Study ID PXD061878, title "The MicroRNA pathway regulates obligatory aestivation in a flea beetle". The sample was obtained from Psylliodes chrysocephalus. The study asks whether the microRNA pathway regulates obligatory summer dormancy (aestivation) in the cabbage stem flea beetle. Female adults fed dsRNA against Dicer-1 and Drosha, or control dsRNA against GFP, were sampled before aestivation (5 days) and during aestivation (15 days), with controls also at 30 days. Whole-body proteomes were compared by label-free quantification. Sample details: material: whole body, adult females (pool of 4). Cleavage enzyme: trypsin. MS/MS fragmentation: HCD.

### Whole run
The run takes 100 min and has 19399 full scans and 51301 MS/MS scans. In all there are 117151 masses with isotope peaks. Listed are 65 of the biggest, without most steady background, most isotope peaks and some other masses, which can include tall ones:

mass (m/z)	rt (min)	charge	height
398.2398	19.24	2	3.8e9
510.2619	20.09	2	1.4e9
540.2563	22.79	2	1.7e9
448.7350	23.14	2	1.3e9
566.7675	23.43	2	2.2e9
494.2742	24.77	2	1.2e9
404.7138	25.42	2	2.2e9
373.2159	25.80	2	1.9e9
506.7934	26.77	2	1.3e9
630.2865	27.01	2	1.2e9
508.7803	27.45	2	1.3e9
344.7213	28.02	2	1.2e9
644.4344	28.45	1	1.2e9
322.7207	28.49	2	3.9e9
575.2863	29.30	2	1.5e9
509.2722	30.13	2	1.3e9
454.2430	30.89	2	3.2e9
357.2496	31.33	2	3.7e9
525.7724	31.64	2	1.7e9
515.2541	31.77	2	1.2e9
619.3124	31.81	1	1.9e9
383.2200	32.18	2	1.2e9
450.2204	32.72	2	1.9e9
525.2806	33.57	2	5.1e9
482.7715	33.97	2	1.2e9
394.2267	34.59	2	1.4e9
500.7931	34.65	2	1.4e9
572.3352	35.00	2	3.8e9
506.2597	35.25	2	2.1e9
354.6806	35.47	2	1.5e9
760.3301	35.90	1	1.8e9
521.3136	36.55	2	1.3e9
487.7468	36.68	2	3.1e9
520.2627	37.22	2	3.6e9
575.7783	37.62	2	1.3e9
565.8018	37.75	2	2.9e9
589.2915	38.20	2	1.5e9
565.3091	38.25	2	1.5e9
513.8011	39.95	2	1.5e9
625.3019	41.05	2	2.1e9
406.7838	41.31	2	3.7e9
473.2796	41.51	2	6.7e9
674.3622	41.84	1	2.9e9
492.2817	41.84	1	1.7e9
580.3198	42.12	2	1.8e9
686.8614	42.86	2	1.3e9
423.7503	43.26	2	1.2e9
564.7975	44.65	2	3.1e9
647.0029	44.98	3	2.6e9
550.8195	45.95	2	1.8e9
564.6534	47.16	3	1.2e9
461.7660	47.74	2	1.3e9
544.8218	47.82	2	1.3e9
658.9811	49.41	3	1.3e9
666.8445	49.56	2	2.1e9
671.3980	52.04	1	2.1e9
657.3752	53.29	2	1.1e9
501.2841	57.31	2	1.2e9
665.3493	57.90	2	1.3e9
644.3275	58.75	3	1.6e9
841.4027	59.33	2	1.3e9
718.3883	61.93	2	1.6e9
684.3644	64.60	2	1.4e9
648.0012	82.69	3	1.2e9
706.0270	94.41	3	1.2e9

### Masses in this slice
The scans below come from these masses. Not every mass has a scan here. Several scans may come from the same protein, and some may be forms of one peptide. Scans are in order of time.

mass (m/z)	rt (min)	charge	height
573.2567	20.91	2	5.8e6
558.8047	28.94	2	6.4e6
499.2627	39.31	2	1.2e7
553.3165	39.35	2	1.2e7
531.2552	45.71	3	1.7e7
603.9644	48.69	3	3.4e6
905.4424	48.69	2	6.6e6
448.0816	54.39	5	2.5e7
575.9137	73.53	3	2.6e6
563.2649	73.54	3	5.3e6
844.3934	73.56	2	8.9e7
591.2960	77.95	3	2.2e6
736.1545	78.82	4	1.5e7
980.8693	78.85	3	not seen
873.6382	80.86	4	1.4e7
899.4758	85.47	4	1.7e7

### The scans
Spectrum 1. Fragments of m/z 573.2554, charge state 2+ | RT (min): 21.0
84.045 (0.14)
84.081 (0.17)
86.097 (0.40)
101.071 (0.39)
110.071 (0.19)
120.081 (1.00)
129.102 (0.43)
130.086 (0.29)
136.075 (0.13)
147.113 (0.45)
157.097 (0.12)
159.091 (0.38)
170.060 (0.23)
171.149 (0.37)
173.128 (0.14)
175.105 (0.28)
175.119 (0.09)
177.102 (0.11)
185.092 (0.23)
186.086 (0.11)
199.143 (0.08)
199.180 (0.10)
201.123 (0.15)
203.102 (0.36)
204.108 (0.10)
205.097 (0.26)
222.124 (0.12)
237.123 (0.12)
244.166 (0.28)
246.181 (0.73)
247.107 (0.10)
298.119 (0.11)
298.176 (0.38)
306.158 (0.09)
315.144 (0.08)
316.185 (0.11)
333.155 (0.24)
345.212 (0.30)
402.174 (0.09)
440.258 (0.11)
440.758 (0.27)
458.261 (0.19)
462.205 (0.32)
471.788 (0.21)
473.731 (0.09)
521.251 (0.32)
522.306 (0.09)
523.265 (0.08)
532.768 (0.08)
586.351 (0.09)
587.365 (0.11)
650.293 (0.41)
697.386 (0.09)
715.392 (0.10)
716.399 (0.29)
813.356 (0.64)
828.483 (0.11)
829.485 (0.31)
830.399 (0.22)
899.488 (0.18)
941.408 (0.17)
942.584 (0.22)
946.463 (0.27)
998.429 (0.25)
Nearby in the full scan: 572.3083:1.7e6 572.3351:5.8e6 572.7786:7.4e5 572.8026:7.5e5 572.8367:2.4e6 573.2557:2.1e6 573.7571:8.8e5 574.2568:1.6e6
Peak identities: y1 +R 175.119, y2 +M 306.158, y4 +SQ 521.251, y5 +E 650.293, y6 +Y 813.356, y7 +Q 941.408, y8 +G 998.429, b2 +FG 205.097, b3 +Q 333.155, y7-H2O 2+ 462.205, b3-H2O 315.144, a2 177.102, immonium E-H2O 84.045, immonium Q 101.071, immonium F 120.081, immonium Y 136.075
Matches: {"FGQYESQMR": "99%"}
Source protein: TAR DNA-binding protein 43 (PSYICH_LOCUS3554, A0A9P0G6Y8)

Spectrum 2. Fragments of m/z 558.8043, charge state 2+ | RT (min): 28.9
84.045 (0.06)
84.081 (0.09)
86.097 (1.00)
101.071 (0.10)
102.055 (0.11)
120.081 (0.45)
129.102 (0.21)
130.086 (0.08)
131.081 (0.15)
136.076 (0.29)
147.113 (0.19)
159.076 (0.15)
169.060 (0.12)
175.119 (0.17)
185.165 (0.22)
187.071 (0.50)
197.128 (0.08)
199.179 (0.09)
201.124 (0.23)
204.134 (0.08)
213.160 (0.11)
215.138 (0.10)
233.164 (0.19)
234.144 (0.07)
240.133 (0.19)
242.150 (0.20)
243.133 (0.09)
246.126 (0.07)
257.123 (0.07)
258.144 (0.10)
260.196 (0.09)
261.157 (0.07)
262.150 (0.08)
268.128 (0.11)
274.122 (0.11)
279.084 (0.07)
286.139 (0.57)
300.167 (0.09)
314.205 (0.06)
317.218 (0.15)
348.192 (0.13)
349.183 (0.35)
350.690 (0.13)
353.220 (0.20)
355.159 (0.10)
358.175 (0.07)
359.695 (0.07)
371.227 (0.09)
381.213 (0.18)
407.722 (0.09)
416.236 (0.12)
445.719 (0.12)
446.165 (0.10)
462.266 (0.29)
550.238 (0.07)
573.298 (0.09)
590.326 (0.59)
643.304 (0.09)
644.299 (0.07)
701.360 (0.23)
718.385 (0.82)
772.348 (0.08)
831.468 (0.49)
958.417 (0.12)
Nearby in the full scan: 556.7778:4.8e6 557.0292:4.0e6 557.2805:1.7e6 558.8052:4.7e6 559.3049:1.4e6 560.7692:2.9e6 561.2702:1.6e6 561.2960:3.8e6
Peak identities: y1 +R 175.119, y2 +S 262.150, y3 +S 349.183, y4 +L 462.266, y5 +Q 590.326, y6 +Q 718.385, y6 2+ 359.695, y7 +I 831.468, y7 2+ 416.236, b2 +EG 187.071, b3 +V 286.139, y5-NH3 573.298, y6-NH3 701.360, y6-H2O 2+ 350.690, y7-NH3 2+ 407.722, b2-H2O 169.060, b3-H2O 268.128, b4-H2O 381.213, a1 102.055, a2 159.076, a3 258.144, int VI-CO 185.165, int LS 201.124, int VI 213.160, int IQ 242.150, int QQ 257.123, immonium E-H2O 84.045, immonium L/I 86.097, immonium Q 101.071
Matches: {"EGVIQQLSSR": "99%"}
Source protein: TAR DNA-binding protein 43 (PSYICH_LOCUS3554, A0A9P0G6Y8)

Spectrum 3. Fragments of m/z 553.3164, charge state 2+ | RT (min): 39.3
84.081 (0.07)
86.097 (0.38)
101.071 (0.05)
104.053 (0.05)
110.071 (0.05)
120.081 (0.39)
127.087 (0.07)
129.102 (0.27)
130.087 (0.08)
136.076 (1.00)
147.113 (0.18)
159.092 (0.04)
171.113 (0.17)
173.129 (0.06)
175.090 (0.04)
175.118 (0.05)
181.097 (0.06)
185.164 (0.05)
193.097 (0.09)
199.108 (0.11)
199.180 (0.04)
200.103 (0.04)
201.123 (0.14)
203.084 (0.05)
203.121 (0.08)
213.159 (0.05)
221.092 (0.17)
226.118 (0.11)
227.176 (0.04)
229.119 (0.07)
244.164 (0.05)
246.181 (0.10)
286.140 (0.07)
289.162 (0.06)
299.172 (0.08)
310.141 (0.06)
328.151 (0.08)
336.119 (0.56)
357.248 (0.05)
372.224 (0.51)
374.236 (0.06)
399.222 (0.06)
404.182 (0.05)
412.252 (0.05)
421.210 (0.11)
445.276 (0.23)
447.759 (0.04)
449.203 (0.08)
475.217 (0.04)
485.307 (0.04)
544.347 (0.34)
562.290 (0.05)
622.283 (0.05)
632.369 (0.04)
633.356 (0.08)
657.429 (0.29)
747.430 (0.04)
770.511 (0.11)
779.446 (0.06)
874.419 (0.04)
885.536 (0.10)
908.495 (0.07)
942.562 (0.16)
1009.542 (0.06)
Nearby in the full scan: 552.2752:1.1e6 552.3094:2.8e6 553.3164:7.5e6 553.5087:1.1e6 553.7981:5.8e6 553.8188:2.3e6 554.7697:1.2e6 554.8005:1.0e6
Peak identities: y1 +K 147.113, y2 +V 246.181, y3 +Q 374.236, y4 +A 445.276, y5 +V 544.347, y6 +L 657.429, y7 +L 770.511, y8 +D 885.536, y9 +G 942.562, b2 +YG 221.092, b3 +D 336.119, b4 +L 449.203, b5 +L 562.290, y1-H2O 129.102, y1-NH3 130.087, b2-H2O 203.084, a2 193.097, a4 421.210, int VA 171.113, int LV-CO 185.164, int LL-CO 199.180, int AQ 200.103, int DL-CO 201.123, int LV 213.159, int LL 227.176, int DL 229.119, int GDL 286.140, int VAQ 299.172, int GDLL 399.222, int LVAQ 412.252, immonium K-NH3 84.081, immonium L/I 86.097, immonium Q 101.071, immonium Y 136.076
Matches: {"YGDLLVAQVK": "99%"}
Source protein: TAR DNA-binding protein 43 (PSYICH_LOCUS3554, A0A9P0G6Y8)

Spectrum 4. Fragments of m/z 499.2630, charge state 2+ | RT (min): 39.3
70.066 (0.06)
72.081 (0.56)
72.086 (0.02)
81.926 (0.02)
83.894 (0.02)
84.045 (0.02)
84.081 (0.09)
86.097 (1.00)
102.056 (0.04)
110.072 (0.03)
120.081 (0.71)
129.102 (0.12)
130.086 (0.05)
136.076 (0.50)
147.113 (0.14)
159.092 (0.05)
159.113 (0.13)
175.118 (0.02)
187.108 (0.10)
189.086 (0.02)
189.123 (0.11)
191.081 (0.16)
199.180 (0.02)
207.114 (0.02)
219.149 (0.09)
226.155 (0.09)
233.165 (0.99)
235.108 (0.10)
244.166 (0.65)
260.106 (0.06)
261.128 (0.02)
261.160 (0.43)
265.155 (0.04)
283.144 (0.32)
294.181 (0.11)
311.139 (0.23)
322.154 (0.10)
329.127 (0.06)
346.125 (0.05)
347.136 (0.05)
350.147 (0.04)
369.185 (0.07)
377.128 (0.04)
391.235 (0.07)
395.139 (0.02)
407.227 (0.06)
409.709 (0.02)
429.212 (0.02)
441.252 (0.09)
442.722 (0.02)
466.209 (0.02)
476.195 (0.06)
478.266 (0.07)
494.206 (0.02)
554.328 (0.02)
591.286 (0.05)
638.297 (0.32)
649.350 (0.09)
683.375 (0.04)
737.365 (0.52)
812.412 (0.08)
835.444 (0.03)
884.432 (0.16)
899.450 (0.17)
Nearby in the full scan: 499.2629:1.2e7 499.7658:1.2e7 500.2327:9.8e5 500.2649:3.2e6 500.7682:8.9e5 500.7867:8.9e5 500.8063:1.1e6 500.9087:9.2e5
Peak identities: y1 +K 147.113, y2 +P 244.166, y3 +F 391.235, y4 +S 478.266, y5 +C[Carbamidomethyl] 638.297, y6 +V 737.365, y6 2+ 369.185, y7 +F 884.432, y7 2+ 442.722, b2 +LF 261.160, y1-H2O 129.102, y1-NH3 130.086, y2-H2O 226.155, y5-NH3 2+ 311.139, a2 233.165, int SF-CO 207.114, int SF 235.108, int VC[Carbamidomethyl] 260.106, int VC[Carbamidomethyl]S-H2O 329.127, int VC[Carbamidomethyl]S 347.136, int C[Carbamidomethyl]SF-H2O 377.128, int C[Carbamidomethyl]SF 395.139, int FVC[Carbamidomethyl]S 494.206, immonium P 70.066, immonium V 72.081, immonium K-NH3 84.081, immonium L/I 86.097, immonium F 120.081
Matches: {"LFVC[Carbamidomethyl]SFPK": "99%"}
Source protein: TAR DNA-binding protein 43 (PSYICH_LOCUS3554, A0A9P0G6Y8)

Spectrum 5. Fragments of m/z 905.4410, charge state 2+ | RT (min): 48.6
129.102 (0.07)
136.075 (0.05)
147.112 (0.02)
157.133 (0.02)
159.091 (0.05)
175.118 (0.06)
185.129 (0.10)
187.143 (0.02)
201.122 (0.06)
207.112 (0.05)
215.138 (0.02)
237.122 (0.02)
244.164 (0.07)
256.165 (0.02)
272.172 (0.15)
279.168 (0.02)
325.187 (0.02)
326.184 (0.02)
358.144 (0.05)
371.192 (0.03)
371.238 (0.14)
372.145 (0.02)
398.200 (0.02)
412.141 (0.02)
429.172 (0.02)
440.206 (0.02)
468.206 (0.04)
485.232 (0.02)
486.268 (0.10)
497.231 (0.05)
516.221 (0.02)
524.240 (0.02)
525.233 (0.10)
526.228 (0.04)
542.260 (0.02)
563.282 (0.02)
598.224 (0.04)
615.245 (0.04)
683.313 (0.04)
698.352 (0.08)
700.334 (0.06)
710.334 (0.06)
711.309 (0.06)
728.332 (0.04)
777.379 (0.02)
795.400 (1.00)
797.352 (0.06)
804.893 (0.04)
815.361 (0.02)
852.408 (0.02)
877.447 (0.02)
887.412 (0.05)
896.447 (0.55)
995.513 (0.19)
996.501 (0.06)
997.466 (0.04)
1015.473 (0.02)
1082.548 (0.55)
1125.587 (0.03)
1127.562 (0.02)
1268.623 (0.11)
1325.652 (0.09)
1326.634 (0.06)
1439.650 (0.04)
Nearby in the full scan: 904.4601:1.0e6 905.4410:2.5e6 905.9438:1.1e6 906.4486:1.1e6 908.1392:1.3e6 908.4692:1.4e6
Peak identities: y1 +R 175.118, y2 +P 272.172, y3 +V 371.238, y4 +D 486.268, y6 +PD 698.352, y7 +P 795.400, y8 +T 896.447, y9 +V 995.513, y10 +S 1082.548, y11 +W 1268.623, y12 +G 1325.652, b2 +IA 185.129, b3 +A 256.165, b4 +D 371.192, b5 +N 485.232, b6 +G 542.260, b7 +W 728.332, b8 +S 815.361, b10 +VT 1015.473, b14 1439.650, y7-H2O 777.379, y8-NH3 2+ 440.206, b5-NH3 468.206, b6-H2O 524.240, b6-NH3 525.233, b7-H2O 710.334, b7-NH3 711.309, b8-H2O 797.352, b10-H2O 997.466, a2 157.133, int VT 201.122, immonium W 159.091
Matches: {"IAADNGWSVTPPDDVPR": "99%"}
Source protein: NADH dehydrogenase [ubiquinone] 1 alpha subcomplex subunit 11 (PSYICH_LOCUS10829, A0A9P0D1J9)

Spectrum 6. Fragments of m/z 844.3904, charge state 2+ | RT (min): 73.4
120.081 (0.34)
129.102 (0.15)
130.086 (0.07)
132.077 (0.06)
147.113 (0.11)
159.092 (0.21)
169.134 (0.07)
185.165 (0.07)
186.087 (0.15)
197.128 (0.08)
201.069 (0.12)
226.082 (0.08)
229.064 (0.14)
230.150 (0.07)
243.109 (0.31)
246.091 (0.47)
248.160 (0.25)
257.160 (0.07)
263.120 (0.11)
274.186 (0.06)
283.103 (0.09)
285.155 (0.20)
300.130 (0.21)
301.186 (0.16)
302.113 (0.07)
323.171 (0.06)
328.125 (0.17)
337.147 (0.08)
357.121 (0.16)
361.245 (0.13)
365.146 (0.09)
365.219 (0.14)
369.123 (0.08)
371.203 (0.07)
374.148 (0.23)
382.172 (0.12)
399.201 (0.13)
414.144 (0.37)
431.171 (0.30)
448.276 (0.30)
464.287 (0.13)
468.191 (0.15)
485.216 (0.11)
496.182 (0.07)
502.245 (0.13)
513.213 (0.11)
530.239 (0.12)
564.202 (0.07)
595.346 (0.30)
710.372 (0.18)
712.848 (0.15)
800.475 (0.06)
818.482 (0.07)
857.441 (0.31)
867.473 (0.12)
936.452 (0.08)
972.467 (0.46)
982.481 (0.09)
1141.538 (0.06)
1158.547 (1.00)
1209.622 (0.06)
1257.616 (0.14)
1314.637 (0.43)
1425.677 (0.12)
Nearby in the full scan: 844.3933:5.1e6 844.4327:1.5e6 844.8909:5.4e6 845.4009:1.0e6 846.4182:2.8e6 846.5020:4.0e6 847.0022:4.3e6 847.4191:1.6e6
Peak identities: y1 +K 147.113, y2 +T 248.160, y3 +L 361.245, y4 +S 448.276, y5 +F 595.346, y6 +D 710.372, y7 +F 857.441, y8 +D 972.467, y9 +W 1158.547, y10 +V 1257.616, y11 +G 1314.637, b2 +MN 246.091, b3 +Q 374.148, b4 +G 431.171, b5 +V 530.239, y1-H2O 129.102, y1-NH3 130.086, y2-H2O 230.150, y12-NH3 1425.677, y12-H2O 2+ 712.848, b2-NH3 229.064, b3-NH3 357.121, b4-NH3 414.144, b5-NH3 513.213, a5 502.245, int QG 186.087, int NQ 243.109, int QGV 285.155, int NQG 300.130, int WD 302.113, int NQGV 399.201, immonium F 120.081, immonium W 159.092
Matches: {"MNQGVWDFDFSLTK": "99%"}
Source protein: NADH dehydrogenase [ubiquinone] 1 alpha subcomplex subunit 11 (PSYICH_LOCUS10829, A0A9P0D1J9)

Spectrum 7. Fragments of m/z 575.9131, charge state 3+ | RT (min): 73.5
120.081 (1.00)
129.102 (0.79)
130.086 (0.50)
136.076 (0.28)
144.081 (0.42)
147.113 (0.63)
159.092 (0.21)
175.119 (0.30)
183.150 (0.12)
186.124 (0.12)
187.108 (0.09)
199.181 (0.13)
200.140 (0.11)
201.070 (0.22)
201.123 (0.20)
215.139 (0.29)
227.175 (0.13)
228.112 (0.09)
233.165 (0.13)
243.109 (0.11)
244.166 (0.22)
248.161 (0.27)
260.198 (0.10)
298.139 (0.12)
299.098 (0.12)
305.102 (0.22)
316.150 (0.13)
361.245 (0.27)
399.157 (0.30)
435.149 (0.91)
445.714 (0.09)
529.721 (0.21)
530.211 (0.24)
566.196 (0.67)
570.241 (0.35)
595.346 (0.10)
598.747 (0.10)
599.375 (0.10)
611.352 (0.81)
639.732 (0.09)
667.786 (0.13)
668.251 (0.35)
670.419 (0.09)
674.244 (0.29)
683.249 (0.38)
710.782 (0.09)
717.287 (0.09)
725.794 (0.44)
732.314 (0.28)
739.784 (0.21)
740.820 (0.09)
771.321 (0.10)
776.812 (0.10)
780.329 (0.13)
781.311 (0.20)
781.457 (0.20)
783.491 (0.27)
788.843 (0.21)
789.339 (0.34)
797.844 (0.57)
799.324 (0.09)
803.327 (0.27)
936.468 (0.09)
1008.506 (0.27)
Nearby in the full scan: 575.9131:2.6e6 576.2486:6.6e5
Compared with scan 6, this peptide measures about 37.95 Da heavier. The peaks in common include that scan's y1, y2, y3 and y5.
Peak identities: y1 +K 147.113, y2 +T 248.161, y3 +L 361.245, y5 +FS 595.346, y9 2+ 598.747, y12 2+ +QGV 740.820, y13 2+ +N 797.844, y1-H2O 129.102, y1-NH3 130.086, y11-H2O 2+ 667.786, y12-NH3 2+ 732.314, y13-H2O 2+ 788.843, y13-NH3 2+ 789.339, parent-NH3 3+ 570.241, immonium F 120.081, immonium W 159.092
Matches: {"MNQGVWDFDFSLTK plus a calcium ion in place of two protons (+37.947 Da), site not determined": "90%"}
Source protein: NADH dehydrogenase [ubiquinone] 1 alpha subcomplex subunit 11 (PSYICH_LOCUS10829, A0A9P0D1J9)

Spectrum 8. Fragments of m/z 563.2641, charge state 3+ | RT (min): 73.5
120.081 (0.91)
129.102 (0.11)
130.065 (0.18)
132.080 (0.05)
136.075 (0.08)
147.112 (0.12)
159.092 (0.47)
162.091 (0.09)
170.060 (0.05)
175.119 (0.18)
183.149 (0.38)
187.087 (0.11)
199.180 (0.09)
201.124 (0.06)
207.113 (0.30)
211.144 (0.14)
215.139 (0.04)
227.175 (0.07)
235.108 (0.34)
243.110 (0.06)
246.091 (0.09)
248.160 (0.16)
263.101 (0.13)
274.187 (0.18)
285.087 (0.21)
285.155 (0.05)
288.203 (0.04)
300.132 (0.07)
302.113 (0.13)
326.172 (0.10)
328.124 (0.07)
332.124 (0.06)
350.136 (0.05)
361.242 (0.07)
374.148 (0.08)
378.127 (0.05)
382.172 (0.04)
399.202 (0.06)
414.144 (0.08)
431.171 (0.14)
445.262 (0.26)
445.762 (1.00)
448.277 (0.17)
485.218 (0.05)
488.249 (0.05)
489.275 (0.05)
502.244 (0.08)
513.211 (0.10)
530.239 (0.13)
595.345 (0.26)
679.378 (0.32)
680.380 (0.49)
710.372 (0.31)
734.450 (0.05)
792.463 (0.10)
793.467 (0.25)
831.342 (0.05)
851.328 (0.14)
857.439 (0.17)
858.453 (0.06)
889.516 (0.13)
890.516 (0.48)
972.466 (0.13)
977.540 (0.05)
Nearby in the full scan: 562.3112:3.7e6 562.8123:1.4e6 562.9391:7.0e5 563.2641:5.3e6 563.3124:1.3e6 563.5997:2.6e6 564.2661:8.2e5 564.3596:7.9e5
Same neutral mass as scan 6, in a different charge state and at about the same time. Shared peaks include scan 6's y1, y2, y3, y4, y5, y6, y7 and y8.
Peak identities: y1 +K 147.112, y2 +T 248.160, y3 +L 361.242, y4 +S 448.277, y5 +F 595.345, y6 +D 710.372, y7 +F 857.439, y8 +D 972.466, b2 +MN 246.091, b3 +Q 374.148, b4 +G 431.171, b5 +V 530.239, b7 +WD 831.342, y1-H2O 129.102, b4-NH3 414.144, b5-NH3 513.211, a5 502.244, int QGV 285.155, int NQG 300.132, int DFS-H2O 332.124, int DFS 350.136, int DFD 378.127, immonium F 120.081, immonium W 159.092
Matches: {"MNQGVWDFDFSLTK": "99%"}
Source protein: NADH dehydrogenase [ubiquinone] 1 alpha subcomplex subunit 11 (PSYICH_LOCUS10829, A0A9P0D1J9)

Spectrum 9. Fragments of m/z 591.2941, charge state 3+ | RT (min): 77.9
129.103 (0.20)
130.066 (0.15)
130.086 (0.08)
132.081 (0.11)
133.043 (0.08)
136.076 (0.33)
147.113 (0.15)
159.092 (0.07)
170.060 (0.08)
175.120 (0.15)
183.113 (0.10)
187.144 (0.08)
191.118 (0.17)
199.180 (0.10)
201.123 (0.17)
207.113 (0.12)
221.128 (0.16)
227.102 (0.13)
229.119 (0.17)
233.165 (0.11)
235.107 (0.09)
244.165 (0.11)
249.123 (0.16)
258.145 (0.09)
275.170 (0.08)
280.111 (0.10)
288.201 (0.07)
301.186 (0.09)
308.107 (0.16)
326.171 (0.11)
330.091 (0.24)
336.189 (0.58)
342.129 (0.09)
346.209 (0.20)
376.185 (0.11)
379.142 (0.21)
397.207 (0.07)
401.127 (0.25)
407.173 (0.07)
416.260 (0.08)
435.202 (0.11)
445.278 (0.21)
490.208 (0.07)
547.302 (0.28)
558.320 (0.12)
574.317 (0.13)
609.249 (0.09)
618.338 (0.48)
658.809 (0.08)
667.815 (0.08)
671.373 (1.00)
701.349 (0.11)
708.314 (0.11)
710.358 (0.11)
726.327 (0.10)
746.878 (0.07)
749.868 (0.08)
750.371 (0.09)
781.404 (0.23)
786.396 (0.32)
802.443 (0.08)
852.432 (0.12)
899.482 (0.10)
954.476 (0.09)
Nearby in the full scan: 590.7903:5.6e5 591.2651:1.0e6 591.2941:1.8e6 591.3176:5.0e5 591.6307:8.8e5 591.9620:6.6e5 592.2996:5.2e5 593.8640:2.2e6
Peak identities: y1 +K 147.113, y2 +Q 275.170, y3 +A 346.209, y4 +V 445.278, y5 +E 574.317, y6 +P 671.373, y6 2+ 336.189, y7 +D 786.396, y8 +L 899.482, b3 +AFC[Carbamidomethyl] 379.142, b6 +FVT 726.327, y1-H2O 129.103, y1-NH3 130.086, y2-NH3 258.145, b6-H2O 708.314, a2 191.118, int LDP 326.171, int DPE 342.129, int FLD 376.185, int PEVA 397.207, int C[Carbamidomethyl]FV 407.173, immonium C(cam) 133.043
Matches: {"AFC[Carbamidomethyl]FVTFLDPEVAQK": "99%"}
Source protein: TAR DNA-binding protein 43 (PSYICH_LOCUS3554, A0A9P0G6Y8)

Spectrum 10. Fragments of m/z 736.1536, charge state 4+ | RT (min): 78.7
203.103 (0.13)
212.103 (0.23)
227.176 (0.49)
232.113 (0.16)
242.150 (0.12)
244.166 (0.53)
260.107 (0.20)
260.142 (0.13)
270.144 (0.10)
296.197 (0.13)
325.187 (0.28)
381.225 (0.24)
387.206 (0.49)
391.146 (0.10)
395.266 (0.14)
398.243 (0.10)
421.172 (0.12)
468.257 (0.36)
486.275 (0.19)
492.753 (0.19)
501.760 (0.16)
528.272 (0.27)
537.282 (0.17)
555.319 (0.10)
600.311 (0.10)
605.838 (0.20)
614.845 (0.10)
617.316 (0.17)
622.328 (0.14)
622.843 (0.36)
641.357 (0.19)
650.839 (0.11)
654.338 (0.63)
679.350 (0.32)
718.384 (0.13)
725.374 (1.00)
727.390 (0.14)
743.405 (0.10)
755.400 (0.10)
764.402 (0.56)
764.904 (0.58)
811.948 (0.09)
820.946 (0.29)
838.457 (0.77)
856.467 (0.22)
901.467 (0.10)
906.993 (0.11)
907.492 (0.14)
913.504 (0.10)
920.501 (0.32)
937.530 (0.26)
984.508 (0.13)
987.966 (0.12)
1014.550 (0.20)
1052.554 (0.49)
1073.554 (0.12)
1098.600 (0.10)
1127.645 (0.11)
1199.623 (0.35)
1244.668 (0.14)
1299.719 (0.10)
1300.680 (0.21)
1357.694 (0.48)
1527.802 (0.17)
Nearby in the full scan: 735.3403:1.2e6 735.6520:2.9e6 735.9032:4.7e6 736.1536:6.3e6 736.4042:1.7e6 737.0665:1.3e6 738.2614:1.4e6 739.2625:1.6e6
Peak identities: y2 +PK 244.166, y3 +H 381.225, y4 +S 468.257, y5 +W 654.338, y6 +A 725.374, y7 +L 838.457, y8 +V 937.530, y9 +D 1052.554, y10 +F 1199.623, y10 2+ 600.311, y11 +T 1300.680, y11 2+ 650.839, y12 +G 1357.694, y12 2+ 679.350, y14 +GL 1527.802, y14 2+ 764.402, y15 2+ +L 820.946, y16 2+ +A 856.467, y17 2+ +T 906.993, b2 +LL 227.176, b3 +C[Carbamidomethyl] 387.206, b4 +V 486.275, b5 +M 617.316, b8 +KPA 913.504, b9 +T 1014.550, b11 2+ +LT 614.845, b12 +A 1299.719, y8-NH3 920.501, y14-H2O 2+ 755.400, b10-H2O 2+ 555.319, b11-H2O 2+ 605.838, b12-H2O 2+ 641.357, b16-NH3 2+ 811.948, int C[Carbamidomethyl]V-CO 232.113, int ALG 242.150, int C[Carbamidomethyl]V 260.107, int MK 260.142, int PAT 270.144, int C[Carbamidomethyl]VM 391.146, int KPAT 398.243, int GTFD 421.172, y14 2+ isotope 764.904, y17 2+ isotope 907.492
Matches: {"LLC[Carbamidomethyl]VMKPATLTALGLGTFDVLAWSHPK selected as M+2": "99%"}
Source protein: NADH dehydrogenase [ubiquinone] 1 alpha subcomplex subunit 11 (PSYICH_LOCUS10829, A0A9P0D1J9)

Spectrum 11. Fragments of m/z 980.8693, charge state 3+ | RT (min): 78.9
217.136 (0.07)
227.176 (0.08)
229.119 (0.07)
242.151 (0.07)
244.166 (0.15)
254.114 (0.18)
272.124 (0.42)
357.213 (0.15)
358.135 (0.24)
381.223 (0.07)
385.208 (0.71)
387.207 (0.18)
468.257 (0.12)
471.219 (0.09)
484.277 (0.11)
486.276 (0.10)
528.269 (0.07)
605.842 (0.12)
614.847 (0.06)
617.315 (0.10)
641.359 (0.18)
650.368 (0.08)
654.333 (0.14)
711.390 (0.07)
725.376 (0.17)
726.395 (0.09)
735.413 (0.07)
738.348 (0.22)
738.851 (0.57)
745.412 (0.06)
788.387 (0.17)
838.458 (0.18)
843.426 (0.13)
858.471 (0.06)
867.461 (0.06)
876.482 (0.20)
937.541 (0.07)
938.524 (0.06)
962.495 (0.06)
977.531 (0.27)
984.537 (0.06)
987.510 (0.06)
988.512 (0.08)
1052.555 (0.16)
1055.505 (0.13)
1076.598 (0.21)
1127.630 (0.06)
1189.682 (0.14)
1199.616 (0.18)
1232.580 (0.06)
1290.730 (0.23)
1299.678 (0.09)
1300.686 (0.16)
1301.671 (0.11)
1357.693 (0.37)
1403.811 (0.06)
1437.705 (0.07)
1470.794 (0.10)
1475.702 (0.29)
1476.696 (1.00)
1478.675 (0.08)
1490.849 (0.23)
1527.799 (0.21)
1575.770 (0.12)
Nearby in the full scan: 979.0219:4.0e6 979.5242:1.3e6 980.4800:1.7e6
Peak identities: y2 +PK 244.166, y3 +H 381.223, y4 +S 468.257, y5 +W 654.333, y6 +A 725.376, y7 +L 838.458, y9 +DV 1052.555, y10 +F 1199.616, y11 +T 1300.686, y12 +G 1357.693, y13 +L 1470.794, y14 +G 1527.799, b2 +LL 227.176, b3 +C[Carbamidomethyl] 387.207, b4 +V 486.276, b5 +M 617.315, b6 +K 745.412, b10 1127.630, b11 2+ +T 614.847, b12 2+ +A 650.368, b14 2+ +LG 735.413, b11-H2O 2+ 605.842, b12-H2O 2+ 641.359, int ALG 242.151, int PATLT 484.277
Matches: {"LLC[Carbamidomethyl]VMKPATLTALGLGTFDVLAWSHPK selected as M+1": "99%"}
Source protein: NADH dehydrogenase [ubiquinone] 1 alpha subcomplex subunit 11 (PSYICH_LOCUS10829, A0A9P0D1J9)

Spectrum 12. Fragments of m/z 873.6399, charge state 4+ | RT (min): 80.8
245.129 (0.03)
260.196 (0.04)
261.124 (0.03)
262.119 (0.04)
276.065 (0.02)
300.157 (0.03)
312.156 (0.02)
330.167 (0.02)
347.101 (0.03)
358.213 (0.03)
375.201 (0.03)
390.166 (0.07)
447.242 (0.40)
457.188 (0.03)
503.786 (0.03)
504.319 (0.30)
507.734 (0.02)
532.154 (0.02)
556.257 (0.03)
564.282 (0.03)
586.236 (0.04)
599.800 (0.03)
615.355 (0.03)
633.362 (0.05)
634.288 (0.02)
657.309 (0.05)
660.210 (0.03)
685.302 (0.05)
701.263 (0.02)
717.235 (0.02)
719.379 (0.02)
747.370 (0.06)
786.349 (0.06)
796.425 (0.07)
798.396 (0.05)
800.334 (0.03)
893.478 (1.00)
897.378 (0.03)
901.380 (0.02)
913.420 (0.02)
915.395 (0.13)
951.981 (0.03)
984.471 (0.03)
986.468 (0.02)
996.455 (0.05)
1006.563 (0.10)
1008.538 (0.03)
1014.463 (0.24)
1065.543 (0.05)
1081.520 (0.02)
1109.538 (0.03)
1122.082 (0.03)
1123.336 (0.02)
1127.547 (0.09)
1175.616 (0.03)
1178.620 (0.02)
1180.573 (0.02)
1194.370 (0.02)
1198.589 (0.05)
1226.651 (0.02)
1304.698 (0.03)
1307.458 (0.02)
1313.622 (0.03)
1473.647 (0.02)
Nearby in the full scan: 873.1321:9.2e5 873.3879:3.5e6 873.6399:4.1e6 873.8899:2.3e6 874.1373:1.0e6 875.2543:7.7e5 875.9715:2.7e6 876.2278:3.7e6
Peak identities: no assignments
Matches: no reliable match

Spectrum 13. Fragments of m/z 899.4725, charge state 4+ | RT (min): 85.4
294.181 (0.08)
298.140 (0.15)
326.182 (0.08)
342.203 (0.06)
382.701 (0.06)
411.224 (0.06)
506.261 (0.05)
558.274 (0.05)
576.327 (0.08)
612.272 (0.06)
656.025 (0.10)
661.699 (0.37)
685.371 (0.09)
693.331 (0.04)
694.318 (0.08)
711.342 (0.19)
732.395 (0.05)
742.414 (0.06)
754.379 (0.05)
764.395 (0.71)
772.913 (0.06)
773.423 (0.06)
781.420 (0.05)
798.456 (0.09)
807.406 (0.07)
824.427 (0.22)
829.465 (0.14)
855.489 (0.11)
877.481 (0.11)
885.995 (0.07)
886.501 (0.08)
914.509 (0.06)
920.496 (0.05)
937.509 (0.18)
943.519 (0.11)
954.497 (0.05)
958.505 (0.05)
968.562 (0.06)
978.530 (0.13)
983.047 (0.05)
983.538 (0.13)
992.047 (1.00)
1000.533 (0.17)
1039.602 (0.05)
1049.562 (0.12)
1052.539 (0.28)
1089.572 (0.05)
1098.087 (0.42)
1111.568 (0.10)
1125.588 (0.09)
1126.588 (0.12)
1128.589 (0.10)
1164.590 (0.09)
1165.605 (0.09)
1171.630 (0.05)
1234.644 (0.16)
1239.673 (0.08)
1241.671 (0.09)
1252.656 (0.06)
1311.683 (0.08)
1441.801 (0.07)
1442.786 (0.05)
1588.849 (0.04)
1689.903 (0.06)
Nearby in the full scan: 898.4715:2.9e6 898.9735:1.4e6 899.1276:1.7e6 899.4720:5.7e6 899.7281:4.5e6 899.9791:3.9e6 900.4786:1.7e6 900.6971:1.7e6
Peak identities: no assignments
Matches: no reliable match

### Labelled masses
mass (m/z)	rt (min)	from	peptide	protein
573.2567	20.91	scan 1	FGQYESQMR	TAR DNA-binding protein 43 (A0A9P0G6Y8)
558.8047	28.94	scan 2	EGVIQQLSSR	TAR DNA-binding protein 43 (A0A9P0G6Y8)
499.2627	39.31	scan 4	LFVC[Carbamidomethyl]SFPK	TAR DNA-binding protein 43 (A0A9P0G6Y8)
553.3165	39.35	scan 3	YGDLLVAQVK	TAR DNA-binding protein 43 (A0A9P0G6Y8)
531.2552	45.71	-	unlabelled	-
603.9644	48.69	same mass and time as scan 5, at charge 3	IAADNGWSVTPPDDVPR	NADH dehydrogenase [ubiquinone] 1 alpha subcomplex subunit 11 (A0A9P0D1J9)
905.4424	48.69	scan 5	IAADNGWSVTPPDDVPR	NADH dehydrogenase [ubiquinone] 1 alpha subcomplex subunit 11 (A0A9P0D1J9)
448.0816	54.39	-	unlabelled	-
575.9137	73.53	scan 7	MNQGVWDFDFSLTK and a calcium ion in place of two protons (+37.947 Da), position not fixed by the fragments	NADH dehydrogenase [ubiquinone] 1 alpha subcomplex subunit 11 (A0A9P0D1J9)
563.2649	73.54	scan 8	MNQGVWDFDFSLTK	NADH dehydrogenase [ubiquinone] 1 alpha subcomplex subunit 11 (A0A9P0D1J9)
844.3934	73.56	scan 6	MNQGVWDFDFSLTK	NADH dehydrogenase [ubiquinone] 1 alpha subcomplex subunit 11 (A0A9P0D1J9)
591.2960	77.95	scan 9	AFC[Carbamidomethyl]FVTFLDPEVAQK	TAR DNA-binding protein 43 (A0A9P0G6Y8)
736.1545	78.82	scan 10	LLC[Carbamidomethyl]VMKPATLTALGLGTFDVLAWSHPK selected as M+2	NADH dehydrogenase [ubiquinone] 1 alpha subcomplex subunit 11 (A0A9P0D1J9)
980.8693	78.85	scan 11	LLC[Carbamidomethyl]VMKPATLTALGLGTFDVLAWSHPK selected as M+1	NADH dehydrogenase [ubiquinone] 1 alpha subcomplex subunit 11 (A0A9P0D1J9)
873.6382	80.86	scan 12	unlabelled	-
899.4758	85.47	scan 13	unlabelled	-

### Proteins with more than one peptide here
- Scans 1, 2, 3, 4 and 9: 5 peptides of TAR DNA-binding protein 43 (PSYICH_LOCUS3554, A0A9P0G6Y8). These scans cover residues 75-82, 133-142, 157-165, 187-196 and 232-246 of its 423 residues.
- Scans 5, 6, 7, 8, 10 and 11: 3 peptides of NADH dehydrogenase [ubiquinone] 1 alpha subcomplex subunit 11 (PSYICH_LOCUS10829, A0A9P0D1J9). These scans cover residues 23-49 and 128-158 of its 170 residues.